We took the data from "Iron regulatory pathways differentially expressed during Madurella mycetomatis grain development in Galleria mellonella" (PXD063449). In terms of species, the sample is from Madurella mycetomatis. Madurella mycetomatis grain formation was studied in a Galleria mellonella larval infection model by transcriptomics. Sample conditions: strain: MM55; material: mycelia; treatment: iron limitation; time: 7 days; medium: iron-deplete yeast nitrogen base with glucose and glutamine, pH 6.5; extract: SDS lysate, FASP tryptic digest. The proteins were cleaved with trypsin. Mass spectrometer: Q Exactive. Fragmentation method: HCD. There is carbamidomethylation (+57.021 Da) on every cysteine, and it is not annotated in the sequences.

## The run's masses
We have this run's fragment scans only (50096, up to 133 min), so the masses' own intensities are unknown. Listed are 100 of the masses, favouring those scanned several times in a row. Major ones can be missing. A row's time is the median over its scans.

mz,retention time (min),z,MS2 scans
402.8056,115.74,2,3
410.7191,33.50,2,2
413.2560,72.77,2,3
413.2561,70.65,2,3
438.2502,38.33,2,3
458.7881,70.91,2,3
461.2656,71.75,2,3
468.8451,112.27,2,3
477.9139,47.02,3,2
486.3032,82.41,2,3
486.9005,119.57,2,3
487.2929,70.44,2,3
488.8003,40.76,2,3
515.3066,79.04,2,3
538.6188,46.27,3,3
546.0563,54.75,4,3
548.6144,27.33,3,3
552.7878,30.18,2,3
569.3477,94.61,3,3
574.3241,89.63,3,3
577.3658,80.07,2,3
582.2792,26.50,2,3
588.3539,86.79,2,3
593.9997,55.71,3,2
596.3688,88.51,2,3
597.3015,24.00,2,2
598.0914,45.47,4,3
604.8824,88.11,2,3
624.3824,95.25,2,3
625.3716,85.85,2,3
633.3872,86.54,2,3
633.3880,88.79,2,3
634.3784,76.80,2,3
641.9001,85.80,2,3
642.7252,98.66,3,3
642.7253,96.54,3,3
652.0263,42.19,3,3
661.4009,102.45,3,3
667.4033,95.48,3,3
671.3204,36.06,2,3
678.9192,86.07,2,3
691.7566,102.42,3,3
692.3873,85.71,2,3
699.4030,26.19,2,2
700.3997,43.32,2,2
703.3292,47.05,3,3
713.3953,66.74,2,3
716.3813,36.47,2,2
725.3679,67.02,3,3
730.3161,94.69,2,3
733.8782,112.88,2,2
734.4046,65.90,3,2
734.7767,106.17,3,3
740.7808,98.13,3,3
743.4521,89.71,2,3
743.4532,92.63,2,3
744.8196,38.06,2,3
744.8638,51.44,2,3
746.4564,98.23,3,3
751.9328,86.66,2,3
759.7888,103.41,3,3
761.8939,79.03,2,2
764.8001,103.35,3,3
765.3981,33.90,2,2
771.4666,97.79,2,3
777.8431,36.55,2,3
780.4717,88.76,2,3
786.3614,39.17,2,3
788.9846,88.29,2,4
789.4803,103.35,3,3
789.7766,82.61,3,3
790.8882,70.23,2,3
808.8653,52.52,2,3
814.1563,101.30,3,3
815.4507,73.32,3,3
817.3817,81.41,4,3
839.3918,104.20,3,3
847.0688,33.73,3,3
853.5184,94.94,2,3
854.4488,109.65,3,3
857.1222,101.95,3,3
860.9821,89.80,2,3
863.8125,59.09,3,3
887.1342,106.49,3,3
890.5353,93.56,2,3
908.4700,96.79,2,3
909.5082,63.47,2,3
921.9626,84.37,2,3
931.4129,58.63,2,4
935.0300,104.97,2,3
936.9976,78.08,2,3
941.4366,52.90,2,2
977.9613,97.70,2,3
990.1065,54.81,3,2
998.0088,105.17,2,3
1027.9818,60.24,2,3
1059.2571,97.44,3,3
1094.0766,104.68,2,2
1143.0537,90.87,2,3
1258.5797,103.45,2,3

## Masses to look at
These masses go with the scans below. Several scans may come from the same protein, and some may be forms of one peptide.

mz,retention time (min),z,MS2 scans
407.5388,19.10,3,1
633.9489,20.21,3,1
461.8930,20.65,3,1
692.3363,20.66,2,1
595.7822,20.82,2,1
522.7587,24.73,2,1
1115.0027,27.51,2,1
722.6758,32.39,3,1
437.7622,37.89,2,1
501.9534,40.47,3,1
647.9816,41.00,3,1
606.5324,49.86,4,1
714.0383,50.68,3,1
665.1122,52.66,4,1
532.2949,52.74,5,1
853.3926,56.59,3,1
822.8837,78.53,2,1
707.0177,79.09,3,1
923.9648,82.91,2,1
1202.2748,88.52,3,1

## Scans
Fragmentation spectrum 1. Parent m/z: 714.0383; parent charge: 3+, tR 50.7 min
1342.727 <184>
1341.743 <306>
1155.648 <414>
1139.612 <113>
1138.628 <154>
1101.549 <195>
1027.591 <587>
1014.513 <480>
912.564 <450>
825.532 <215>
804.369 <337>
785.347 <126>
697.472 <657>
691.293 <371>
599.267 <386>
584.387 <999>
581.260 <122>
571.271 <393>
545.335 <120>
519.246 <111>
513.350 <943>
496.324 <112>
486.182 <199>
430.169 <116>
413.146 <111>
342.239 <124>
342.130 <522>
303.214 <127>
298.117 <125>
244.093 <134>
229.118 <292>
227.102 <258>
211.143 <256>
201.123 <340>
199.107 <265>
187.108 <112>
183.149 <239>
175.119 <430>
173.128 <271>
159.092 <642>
Ion assignments:
159.092,imm W
173.128,a2
175.119,y1
183.149,int. PI-CO
199.107,int. PE-CO
201.123,b2
211.143,int. PI
227.102,int. PE
244.093,int. QD
303.214,y2
342.130,int. PED
430.169,int. WQD
486.182,int. PEDSG
496.324,y4-NH3
513.350,y4
584.387,y5
599.267,int. PEDSGL
697.472,y6
825.532,y7
912.564,y8
1027.591,y9
1138.628,y10-NH3
1155.648,y10
Ranking: {"ISPEDSGLWQDSQIAPIKR": 0.99}
Source protein: NADPH dehydrogenase (MMYC01_202333, A0A175WDL9)
Probably co-isolated: IDVSPLLGDDQEK, 2+, precursor 714.86. Ions: b2 229.118, y6 691.293, y7 804.369, y9 1014.513, y10 1101.549

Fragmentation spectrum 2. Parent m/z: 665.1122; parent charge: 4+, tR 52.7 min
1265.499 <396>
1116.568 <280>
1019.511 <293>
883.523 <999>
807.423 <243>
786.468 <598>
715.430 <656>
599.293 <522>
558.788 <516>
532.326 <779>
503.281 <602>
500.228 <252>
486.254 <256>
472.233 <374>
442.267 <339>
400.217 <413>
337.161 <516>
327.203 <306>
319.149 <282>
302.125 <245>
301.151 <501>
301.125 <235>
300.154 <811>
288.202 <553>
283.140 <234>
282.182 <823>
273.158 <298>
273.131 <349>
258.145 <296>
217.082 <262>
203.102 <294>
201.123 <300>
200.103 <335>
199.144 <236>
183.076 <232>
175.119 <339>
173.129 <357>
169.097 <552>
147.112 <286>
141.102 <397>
Ion assignments:
141.102,int. PA-CO
147.112,y1
169.097,int. PA
173.129,int. LS-CO
183.076,b2-NH3
200.103,b2
201.123,int. LS
258.145,y2-H2O
282.182,int. PAL
300.154,b5++
319.149,b3-H2O
327.203,int. LVN
337.161,b3
442.267,y8++
472.233,a4
486.254,y4-NH3
500.228,b4
503.281,y4
599.293,b5
715.430,y6
786.468,y7
883.523,y8
Ranking: {"AQHYVAQLDKELSKYPALVNLEK": 0.90}
Source protein: Protein YOP1 (MMYC01_201445, A0A175W4R3)

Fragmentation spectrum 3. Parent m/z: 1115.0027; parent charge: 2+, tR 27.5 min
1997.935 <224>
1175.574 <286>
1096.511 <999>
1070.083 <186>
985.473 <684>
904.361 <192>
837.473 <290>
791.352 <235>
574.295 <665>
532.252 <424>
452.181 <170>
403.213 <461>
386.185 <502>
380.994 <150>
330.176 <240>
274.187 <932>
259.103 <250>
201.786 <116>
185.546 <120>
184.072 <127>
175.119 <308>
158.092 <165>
Ion assignments:
158.092,y1-NH3
175.119,y1
184.072,b3-H2O
259.103,b4
274.187,y2
574.295,y6
1175.574,y12
Ranking: {"SGGGVQSGDSGYGTQVTDAGGDVR as its M+2 isotope": 0.60}
Source protein: Calcium/calmodulin-dependent protein kinase type I (MMYC01_205722, A0A175W235), if the peptide is right

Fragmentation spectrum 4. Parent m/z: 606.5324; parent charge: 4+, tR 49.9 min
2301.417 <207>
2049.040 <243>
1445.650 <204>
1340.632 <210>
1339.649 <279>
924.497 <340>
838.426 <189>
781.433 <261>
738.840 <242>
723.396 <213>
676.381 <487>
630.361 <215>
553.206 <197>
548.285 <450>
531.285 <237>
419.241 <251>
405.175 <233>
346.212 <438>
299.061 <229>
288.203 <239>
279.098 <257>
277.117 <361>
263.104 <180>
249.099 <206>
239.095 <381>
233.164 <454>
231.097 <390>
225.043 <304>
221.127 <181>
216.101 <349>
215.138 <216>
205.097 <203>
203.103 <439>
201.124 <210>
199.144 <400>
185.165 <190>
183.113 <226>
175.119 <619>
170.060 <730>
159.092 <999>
Ion assignments:
159.092,imm W
175.119,y1
288.203,y2
405.175,int. EQF
419.241,y3
548.285,y4
676.381,y5
924.497,y7
Ranking: {"WEQFEVQHGNEDTFKEMLR": 0.90}
Source protein: Pre-mRNA-splicing factor SYF1 (MMYC01_200233, A0A175WK81)

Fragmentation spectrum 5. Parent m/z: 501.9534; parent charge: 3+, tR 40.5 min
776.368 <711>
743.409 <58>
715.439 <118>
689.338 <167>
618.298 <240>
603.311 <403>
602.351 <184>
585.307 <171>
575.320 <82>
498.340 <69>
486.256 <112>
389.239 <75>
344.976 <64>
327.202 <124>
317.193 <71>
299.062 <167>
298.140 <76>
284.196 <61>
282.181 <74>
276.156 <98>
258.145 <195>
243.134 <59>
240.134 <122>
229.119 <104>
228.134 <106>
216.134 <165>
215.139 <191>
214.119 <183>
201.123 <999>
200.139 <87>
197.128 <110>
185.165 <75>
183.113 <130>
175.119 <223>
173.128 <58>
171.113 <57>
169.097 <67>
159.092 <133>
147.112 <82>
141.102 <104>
Ion assignments:
147.112,y1
215.139,a2
243.134,b2
258.145,y2-H2O
276.156,y2
282.181,int. PAL
284.196,int. ALV
327.202,int. LVN
389.239,y3
486.256,y4-NH3
602.351,y5
603.311,b5-H2O
715.439,y6
Ranking: {"ELSKYPALVNLEK": 0.85}
Source protein: Protein YOP1 (MMYC01_201445, A0A175W4R3)
Probably co-isolated: DLSADWAAR, 2+, precursor 502.74. Ions: y1 175.119, b2 229.119, y3 317.193, y5 618.298, y6 689.338, y7 776.368

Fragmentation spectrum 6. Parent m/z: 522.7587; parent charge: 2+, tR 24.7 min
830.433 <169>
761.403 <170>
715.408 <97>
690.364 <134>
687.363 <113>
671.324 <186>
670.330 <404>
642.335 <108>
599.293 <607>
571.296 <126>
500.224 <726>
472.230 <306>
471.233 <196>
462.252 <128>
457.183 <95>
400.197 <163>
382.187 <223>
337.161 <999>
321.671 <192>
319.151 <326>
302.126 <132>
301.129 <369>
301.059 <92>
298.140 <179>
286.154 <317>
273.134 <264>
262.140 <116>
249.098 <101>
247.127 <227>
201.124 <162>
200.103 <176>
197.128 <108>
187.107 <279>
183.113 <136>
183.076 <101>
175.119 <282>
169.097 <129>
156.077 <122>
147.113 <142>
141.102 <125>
Against scan 2, this peptide measures about 1612.92 Da lighter. The peaks in common include scan 2's b2, b3, b4 and b5.
Ion assignments:
183.076,b2-NH3
200.103,b2
247.127,y2
319.151,b3-H2O
337.161,b3
400.197,int. HYV
471.233,int. HYVA
472.230,a4
500.224,b4
571.296,a5
599.293,b5
642.335,a6
670.330,b6
Ranking: {"AQHYVAQLD": 0.99}
Source protein: Protein YOP1 (MMYC01_201445, A0A175W4R3)

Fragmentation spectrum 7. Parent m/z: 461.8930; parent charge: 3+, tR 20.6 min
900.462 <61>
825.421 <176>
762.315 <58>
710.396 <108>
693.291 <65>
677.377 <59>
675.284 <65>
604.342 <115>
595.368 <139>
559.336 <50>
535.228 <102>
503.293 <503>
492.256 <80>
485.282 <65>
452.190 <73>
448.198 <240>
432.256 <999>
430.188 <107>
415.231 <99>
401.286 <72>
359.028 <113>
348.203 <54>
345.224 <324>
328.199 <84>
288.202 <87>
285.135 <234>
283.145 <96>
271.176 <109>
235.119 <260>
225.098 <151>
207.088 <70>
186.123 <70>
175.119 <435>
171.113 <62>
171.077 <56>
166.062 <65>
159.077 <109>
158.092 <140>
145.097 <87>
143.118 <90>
Ion assignments:
143.118,int. GL-CO
158.092,y1-NH3
159.077,int. TG
171.113,int. GL
175.119,y1
207.088,int. HS-H2O
225.098,int. HS
271.176,y2-NH3
283.145,a2
285.135,int. FH
288.202,y2
328.199,y3-NH3
345.224,y3
415.231,y4-NH3
430.188,b3-H2O
432.256,y4
448.198,b3
485.282,y5-H2O
503.293,y5
535.228,b4
604.342,y6
675.284,b6-H2O
762.315,b7-H2O
Ranking: {"YFHSTGSTASGLR": 0.99}
Source protein: Protein YOP1 (MMYC01_201445, A0A175W4R3)

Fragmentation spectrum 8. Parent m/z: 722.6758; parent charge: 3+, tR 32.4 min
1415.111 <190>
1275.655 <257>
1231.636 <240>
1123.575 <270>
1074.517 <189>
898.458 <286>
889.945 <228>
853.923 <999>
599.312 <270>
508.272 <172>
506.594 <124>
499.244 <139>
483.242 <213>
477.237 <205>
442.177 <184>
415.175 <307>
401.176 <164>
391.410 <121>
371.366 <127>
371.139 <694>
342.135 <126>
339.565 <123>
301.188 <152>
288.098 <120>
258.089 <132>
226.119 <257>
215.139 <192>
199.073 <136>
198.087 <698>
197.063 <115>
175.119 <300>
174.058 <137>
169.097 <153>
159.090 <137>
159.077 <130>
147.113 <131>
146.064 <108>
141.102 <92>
Ion assignments:
146.064,a1
174.058,b1
175.119,y1
288.098,b2
371.139,b3-H2O
415.175,y3-NH3
442.177,b4-H2O
853.923,y15++
898.458,y7
1123.575,y9
Ranking: {"[Acetyl]-MNTAPASGDRPQPQIQPCR": 0.90}
Source protein: Calcium/calmodulin-dependent protein kinase type I (MMYC01_205722, A0A175W235)

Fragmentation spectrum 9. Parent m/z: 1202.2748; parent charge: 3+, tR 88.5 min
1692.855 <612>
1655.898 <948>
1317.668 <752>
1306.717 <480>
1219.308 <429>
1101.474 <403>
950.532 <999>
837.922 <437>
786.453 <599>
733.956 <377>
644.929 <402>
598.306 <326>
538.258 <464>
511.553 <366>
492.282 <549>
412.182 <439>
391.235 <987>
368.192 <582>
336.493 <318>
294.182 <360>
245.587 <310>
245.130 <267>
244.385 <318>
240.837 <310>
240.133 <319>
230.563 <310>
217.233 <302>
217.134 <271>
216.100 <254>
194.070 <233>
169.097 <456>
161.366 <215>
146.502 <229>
Ion assignments:
240.133,int. PAA
294.182,y2
368.192,int. PAAGA
391.235,y3
412.182,int. PAQD
492.282,y4
538.258,b7-H2O
950.532,y8
1306.717,y12
Ranking: {"STPAAGAPFYTPAQDPPAGTALNTGAEVPTLFTPFK as its M+1 isotope": 0.60}
Source protein: NADPH dehydrogenase (MMYC01_202333, A0A175WDL9), if the peptide is right

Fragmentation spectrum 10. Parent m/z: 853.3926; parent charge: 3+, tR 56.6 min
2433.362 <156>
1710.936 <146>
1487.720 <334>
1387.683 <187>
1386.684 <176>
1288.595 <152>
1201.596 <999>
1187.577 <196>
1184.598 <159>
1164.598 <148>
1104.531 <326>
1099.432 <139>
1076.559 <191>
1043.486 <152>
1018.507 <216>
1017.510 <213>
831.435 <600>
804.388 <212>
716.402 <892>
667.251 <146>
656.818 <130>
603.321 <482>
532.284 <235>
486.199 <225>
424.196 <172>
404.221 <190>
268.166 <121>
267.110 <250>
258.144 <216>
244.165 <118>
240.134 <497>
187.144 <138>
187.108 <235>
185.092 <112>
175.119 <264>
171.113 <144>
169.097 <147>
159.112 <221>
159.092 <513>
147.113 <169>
Ion assignments:
159.092,imm W
159.112,a2
169.097,b2-H2O
175.119,y1
185.092,int. PS
187.108,b2
240.134,b3-H2O
258.144,b3
267.110,int. EH
404.221,y3
424.196,int. HTGQ
486.199,int. PSWD
532.284,y4
603.321,y5
656.818,y11-NH3++
716.402,y6
804.388,y14-NH3++
831.435,y7
1017.510,y8
1018.507,y8 iso1
1104.531,y9
1201.596,y10
1386.684,y12
1387.683,y12 iso1
1487.720,y13
Ranking: {"VSATEWMEHTGQPSWDLAQTQR": 0.99}
Source protein: NADPH dehydrogenase (MMYC01_202333, A0A175WDL9)

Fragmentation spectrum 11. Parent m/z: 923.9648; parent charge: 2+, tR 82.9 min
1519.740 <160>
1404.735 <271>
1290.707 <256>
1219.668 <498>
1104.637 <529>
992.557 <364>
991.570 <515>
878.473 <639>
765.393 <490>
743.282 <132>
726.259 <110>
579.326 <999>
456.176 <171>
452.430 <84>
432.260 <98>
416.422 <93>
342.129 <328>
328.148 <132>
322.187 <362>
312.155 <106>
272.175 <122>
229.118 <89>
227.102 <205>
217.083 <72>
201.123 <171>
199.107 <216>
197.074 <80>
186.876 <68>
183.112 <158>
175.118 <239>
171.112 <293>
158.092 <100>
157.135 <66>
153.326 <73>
Ion assignments:
158.092,y1-NH3
171.112,a2
175.118,y1
183.112,int. LS-H2O
199.107,b2
201.123,int. LS
227.102,int. PE
229.118,int. DL
328.148,b3
342.129,int. PED
432.260,y4
579.326,y5
726.259,b7-NH3
743.282,b7
765.393,y7
878.473,y8
991.570,y9
1104.637,y10
1219.668,y11
1290.707,y12
1404.735,y13
Ranking: {"TPEDNADLLIADFGLSR": 0.99}
Source protein: Calcium/calmodulin-dependent protein kinase type I (MMYC01_205722, A0A175W235)

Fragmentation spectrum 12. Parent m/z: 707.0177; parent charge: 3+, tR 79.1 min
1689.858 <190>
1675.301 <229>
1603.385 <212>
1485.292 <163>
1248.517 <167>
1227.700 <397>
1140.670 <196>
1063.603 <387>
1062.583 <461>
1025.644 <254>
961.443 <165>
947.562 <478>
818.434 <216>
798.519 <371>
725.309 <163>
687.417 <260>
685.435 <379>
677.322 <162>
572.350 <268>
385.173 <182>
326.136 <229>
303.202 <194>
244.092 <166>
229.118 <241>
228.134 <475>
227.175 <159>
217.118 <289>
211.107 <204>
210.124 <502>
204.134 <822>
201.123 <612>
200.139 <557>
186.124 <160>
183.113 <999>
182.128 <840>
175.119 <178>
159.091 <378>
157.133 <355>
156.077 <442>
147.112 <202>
Ion assignments:
147.112,y1
159.091,imm W
186.124,y2-H2O
200.139,a2
204.134,y2
210.124,b2-H2O
211.107,b2-NH3
228.134,b2
303.202,y3
687.417,y6
725.309,b7-H2O
947.562,y8
1062.583,y9
Ranking: {"QVVEGDDQWDFLRDIVGK": 0.90}
Source protein: NCT transcriptional regulatory complex subunit A (MMYC01_202588, A0A175W4V7)

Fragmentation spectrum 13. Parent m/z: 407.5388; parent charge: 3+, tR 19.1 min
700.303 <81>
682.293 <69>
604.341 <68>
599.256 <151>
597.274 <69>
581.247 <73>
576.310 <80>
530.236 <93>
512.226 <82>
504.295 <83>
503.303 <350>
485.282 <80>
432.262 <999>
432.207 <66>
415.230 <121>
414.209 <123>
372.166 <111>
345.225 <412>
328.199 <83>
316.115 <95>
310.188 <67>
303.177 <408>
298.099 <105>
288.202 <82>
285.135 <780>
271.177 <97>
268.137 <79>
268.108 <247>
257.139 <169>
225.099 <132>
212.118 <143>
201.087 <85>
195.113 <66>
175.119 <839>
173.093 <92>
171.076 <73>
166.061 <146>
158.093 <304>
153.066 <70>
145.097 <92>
Compared with scan 7, this peptide measures about 163.06 Da lighter. Shared peaks include that scan's y1, y2, y3 and y6. Moved by the same mass: that scan's b3 to 285.135 (b2 here), b4 to 372.166 (b3 here).
Ion assignments:
145.097,int. TA-CO
158.093,y1-NH3
173.093,int. TA
175.119,y1
225.099,int. HS
257.139,a2
271.177,y2-NH3
285.135,b2
288.202,y2
328.199,y3-NH3
345.225,y3
372.166,b3
415.230,y4-NH3
485.282,y5-H2O
512.226,b5-H2O
530.236,b5
599.256,b6-H2O
604.341,y6
700.303,b7-H2O
Ranking: {"FHSTGSTASGLR": 0.99}
Source protein: Protein YOP1 (MMYC01_201445, A0A175W4R3)

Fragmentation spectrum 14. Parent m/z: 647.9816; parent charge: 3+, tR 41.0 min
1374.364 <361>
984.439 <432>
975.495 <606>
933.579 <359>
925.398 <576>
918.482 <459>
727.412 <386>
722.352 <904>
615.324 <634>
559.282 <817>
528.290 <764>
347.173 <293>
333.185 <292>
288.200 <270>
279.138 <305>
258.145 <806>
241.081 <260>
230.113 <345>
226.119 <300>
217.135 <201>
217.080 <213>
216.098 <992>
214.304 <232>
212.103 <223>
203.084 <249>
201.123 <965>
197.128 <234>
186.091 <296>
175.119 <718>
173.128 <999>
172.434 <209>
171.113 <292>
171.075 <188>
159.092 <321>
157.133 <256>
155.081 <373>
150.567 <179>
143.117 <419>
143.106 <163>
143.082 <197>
Ion assignments:
175.119,y1
528.290,y4
559.282,b5
615.324,y5
722.352,b6
984.439,b8
Ranking: {"RSTVDYFDETLSPQQR": 0.90}
Source protein: Pre-mRNA-splicing factor SYF1 (MMYC01_200233, A0A175WK81)

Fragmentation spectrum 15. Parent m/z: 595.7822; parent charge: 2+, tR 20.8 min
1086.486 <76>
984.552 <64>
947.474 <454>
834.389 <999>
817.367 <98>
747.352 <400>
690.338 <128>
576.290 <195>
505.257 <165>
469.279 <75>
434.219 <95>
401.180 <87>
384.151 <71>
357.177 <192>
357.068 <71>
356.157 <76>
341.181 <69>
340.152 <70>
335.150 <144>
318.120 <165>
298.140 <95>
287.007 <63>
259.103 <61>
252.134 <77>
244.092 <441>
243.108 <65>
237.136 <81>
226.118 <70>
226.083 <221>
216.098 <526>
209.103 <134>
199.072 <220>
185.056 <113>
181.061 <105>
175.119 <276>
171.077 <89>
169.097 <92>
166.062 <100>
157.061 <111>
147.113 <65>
Ion assignments:
175.119,y1
216.098,a2
226.083,b2-H2O
243.108,int. GNA
244.092,b2
259.103,int. SGN
318.120,y2-NH3
335.150,y2
340.152,b3-NH3
357.177,b3
434.219,y3
505.257,y4
576.290,y5
690.338,y6
747.352,y7
817.367,y8-NH3
834.389,y8
947.474,y9
Ranking: {"NELSGNAAVCR": 0.99}
Source protein: Secreted beta-glucosidase sun1 (MMYC01_208676, A0A175VV09)

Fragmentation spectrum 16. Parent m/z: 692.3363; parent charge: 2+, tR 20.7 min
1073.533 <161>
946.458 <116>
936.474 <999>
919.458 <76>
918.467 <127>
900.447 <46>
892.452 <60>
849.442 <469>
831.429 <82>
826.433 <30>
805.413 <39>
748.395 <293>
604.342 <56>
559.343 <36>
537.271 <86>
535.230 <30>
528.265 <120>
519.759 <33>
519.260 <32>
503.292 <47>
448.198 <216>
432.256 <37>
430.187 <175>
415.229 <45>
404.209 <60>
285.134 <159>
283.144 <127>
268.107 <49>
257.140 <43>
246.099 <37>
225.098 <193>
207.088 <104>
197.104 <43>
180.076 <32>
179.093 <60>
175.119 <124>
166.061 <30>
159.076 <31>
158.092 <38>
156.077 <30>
Same neutral mass as scan 7, at another charge and at about the same time. The peaks in common include scan 7's b3, b4, y1, y4, y5 and y6.
Ion assignments:
158.092,y1-NH3
159.076,int. TG
175.119,y1
197.104,int. HS-CO
207.088,int. HS-H2O
225.098,int. HS
257.140,int. FH-CO
283.144,a2
285.134,int. FH
415.229,y4-NH3
430.187,b3-H2O
432.256,y4
448.198,b3
503.292,y5
528.265,y11-H2O++
535.230,b4
537.271,y11++
604.342,y6
748.395,y8
831.429,y9-H2O
849.442,y9
918.467,y10-H2O
936.474,y10
1073.533,y11
Ranking: {"YFHSTGSTASGLR": 0.99}
Source protein: Protein YOP1 (MMYC01_201445, A0A175W4R3)

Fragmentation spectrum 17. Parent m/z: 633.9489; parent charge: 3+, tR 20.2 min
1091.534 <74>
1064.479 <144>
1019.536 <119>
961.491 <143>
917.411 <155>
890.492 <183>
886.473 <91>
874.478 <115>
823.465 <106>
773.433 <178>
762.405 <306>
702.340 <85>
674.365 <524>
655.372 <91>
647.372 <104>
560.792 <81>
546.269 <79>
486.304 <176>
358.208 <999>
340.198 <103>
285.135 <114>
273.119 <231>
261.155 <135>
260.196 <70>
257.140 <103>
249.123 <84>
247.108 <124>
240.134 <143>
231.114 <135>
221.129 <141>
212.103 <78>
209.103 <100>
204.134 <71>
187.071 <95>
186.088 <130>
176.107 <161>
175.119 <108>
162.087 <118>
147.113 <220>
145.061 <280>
Ion assignments:
145.061,b2
147.113,y1
186.088,int. GQ
204.134,y2
212.103,int. PGG
261.155,y3
273.119,b3
340.198,y4-H2O
358.208,y4
486.304,y5
546.269,y11++
674.365,y7
773.433,y8
874.478,y9
1091.534,y11
Ranking: {"SGQYSGNN[Deamidated]GCTVGMKPGGK": 0.75, "SGQYSGN[Deamidated]NGCTVGMKPGGK": 0.10}
Source protein: Secreted beta-glucosidase sun1 (MMYC01_208676, A0A175VV09)

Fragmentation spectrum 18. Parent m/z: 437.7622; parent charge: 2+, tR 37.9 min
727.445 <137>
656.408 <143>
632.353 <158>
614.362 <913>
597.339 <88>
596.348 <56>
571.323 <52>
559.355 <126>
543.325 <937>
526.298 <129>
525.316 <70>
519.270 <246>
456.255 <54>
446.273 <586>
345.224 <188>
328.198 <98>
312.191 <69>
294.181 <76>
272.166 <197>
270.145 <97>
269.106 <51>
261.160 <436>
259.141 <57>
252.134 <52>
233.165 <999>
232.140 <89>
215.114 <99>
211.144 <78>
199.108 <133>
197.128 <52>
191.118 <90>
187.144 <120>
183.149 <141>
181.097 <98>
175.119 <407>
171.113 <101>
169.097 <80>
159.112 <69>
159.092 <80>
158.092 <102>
Ion assignments:
158.092,y1-NH3
169.097,int. AP
171.113,int. LG
175.119,y1
181.097,int. PT-H2O
199.108,int. PT
215.114,y2-NH3
232.140,y2
233.165,a2
252.134,int. APT-H2O
261.160,b2
270.145,int. APT
272.166,y5++
294.181,int. PTL-H2O
312.191,int. PTL
328.198,y3-NH3
345.224,y3
446.273,y4
525.316,y5-H2O
526.298,y5-NH3
543.325,y5
596.348,y6-H2O
597.339,y6-NH3
614.362,y6
727.445,y7
Ranking: {"FLAPTLGR": 0.99}
Source protein: Protein YOP1 (MMYC01_201445, A0A175W4R3)

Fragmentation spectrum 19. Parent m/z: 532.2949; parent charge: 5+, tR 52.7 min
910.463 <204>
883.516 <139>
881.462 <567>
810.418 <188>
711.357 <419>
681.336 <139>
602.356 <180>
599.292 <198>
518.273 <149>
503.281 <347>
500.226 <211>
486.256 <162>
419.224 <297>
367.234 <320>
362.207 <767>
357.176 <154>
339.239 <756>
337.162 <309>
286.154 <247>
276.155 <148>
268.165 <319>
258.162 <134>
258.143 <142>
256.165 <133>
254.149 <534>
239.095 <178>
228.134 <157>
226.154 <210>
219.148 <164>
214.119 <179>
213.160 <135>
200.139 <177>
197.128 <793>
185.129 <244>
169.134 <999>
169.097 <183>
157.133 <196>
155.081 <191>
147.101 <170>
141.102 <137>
The same neutral mass as scan 2, at another charge and at about the same time. Recurring here: that scan's b3, b4, b5, y4 and y8.
Ion assignments:
258.143,y2-H2O
276.155,y2
337.162,b3
486.256,y4-NH3
500.226,b4
503.281,y4
599.292,b5
602.356,y5
883.516,y8
Ranking: {"AQHYVAQLDKELSKYPALVNLEK": 0.90}
Source protein: Protein YOP1 (MMYC01_201445, A0A175W4R3)

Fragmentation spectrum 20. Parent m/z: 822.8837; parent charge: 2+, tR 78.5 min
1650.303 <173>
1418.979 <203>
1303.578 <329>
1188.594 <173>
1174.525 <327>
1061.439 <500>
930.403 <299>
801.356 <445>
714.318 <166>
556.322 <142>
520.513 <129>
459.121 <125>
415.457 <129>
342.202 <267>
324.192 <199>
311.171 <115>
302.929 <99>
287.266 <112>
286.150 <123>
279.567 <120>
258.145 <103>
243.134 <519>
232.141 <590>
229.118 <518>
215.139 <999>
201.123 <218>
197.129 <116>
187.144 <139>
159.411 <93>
Ion assignments:
201.123,int. VE-CO
215.139,a2
229.118,int. VE
232.141,y2
243.134,b2
324.192,b3-H2O
342.202,b3
714.318,y6
801.356,y7
930.403,y8
1061.439,y9
1174.525,y10
1303.578,y11
Ranking: {"EIVELMESFYGDGR": 0.99}
Source protein: GPI ethanolamine phosphate transferase 1 (MMYC01_200094, A0A150ASS2)

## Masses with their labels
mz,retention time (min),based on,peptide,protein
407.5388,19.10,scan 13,FHSTGSTASGLR,Protein YOP1 (A0A175W4R3)
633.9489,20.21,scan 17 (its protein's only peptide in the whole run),SGQYSGNN[Deamidated]GCTVGMKPGGK (uncertain),Secreted beta-glucosidase sun1 (A0A175VV09) (rests on one peptide)
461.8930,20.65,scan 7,YFHSTGSTASGLR,Protein YOP1 (A0A175W4R3)
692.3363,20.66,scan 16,YFHSTGSTASGLR,Protein YOP1 (A0A175W4R3)
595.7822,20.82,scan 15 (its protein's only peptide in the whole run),NELSGNAAVCR,Secreted beta-glucosidase sun1 (A0A175VV09) (rests on one peptide)
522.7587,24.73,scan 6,AQHYVAQLD,Protein YOP1 (A0A175W4R3)
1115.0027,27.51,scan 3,SGGGVQSGDSGYGTQVTDAGGDVR as its M+2 isotope (uncertain),"Calcium/calmodulin-dependent protein kinase type I (A0A175W235), if the peptide is right"
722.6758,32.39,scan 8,[Acetyl]-MNTAPASGDRPQPQIQPCR,Calcium/calmodulin-dependent protein kinase type I (A0A175W235)
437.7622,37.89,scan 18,FLAPTLGR,Protein YOP1 (A0A175W4R3)
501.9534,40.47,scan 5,ELSKYPALVNLEK,Protein YOP1 (A0A175W4R3)
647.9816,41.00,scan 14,RSTVDYFDETLSPQQR,Pre-mRNA-splicing factor SYF1 (A0A175WK81)
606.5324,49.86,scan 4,WEQFEVQHGNEDTFKEMLR,Pre-mRNA-splicing factor SYF1 (A0A175WK81)
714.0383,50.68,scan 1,ISPEDSGLWQDSQIAPIKR,NADPH dehydrogenase (A0A175WDL9)
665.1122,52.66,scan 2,AQHYVAQLDKELSKYPALVNLEK,Protein YOP1 (A0A175W4R3)
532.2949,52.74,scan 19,AQHYVAQLDKELSKYPALVNLEK,Protein YOP1 (A0A175W4R3)
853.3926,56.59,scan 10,VSATEWMEHTGQPSWDLAQTQR,NADPH dehydrogenase (A0A175WDL9)
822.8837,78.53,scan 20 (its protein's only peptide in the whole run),EIVELMESFYGDGR,GPI ethanolamine phosphate transferase 1 (A0A150ASS2) (rests on one peptide)
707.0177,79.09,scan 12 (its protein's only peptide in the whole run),QVVEGDDQWDFLRDIVGK,NCT transcriptional regulatory complex subunit A (A0A175W4V7) (rests on one peptide)
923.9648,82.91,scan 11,TPEDNADLLIADFGLSR,Calcium/calmodulin-dependent protein kinase type I (A0A175W235)
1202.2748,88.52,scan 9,STPAAGAPFYTPAQDPPAGTALNTGAEVPTLFTPFK as its M+1 isotope (uncertain),"NADPH dehydrogenase (A0A175WDL9), if the peptide is right"

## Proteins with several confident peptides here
- Scans 1 and 10: 2 peptides of NADPH dehydrogenase (MMYC01_202333, A0A175WDL9). These scans cover residues 101-119 and 272-293 of its 417 residues. Scan 9 may belong here too.
- Scans 2, 5, 6, 7, 13, 16, 18 and 19: 6 peptides of Protein YOP1 (MMYC01_201445, A0A175W4R3). These scans cover residues 8-30 and 140-160 of its 169 residues.
- Scans 4 and 14: 2 peptides of Pre-mRNA-splicing factor SYF1 (MMYC01_200233, A0A175WK81). These scans cover residues 477-492 and 718-736 of its 827 residues.
- Scans 8 and 11: 2 peptides of Calcium/calmodulin-dependent protein kinase type I (MMYC01_205722, A0A175W235). These scans cover residues 1-19 and 153-169 of its 466 residues. Scan 3 may belong here too.
- Scans 15 and 17: 2 peptides of Secreted beta-glucosidase sun1 (MMYC01_208676, A0A175VV09). These scans cover residues 267-277 and 395-413 of its 422 residues.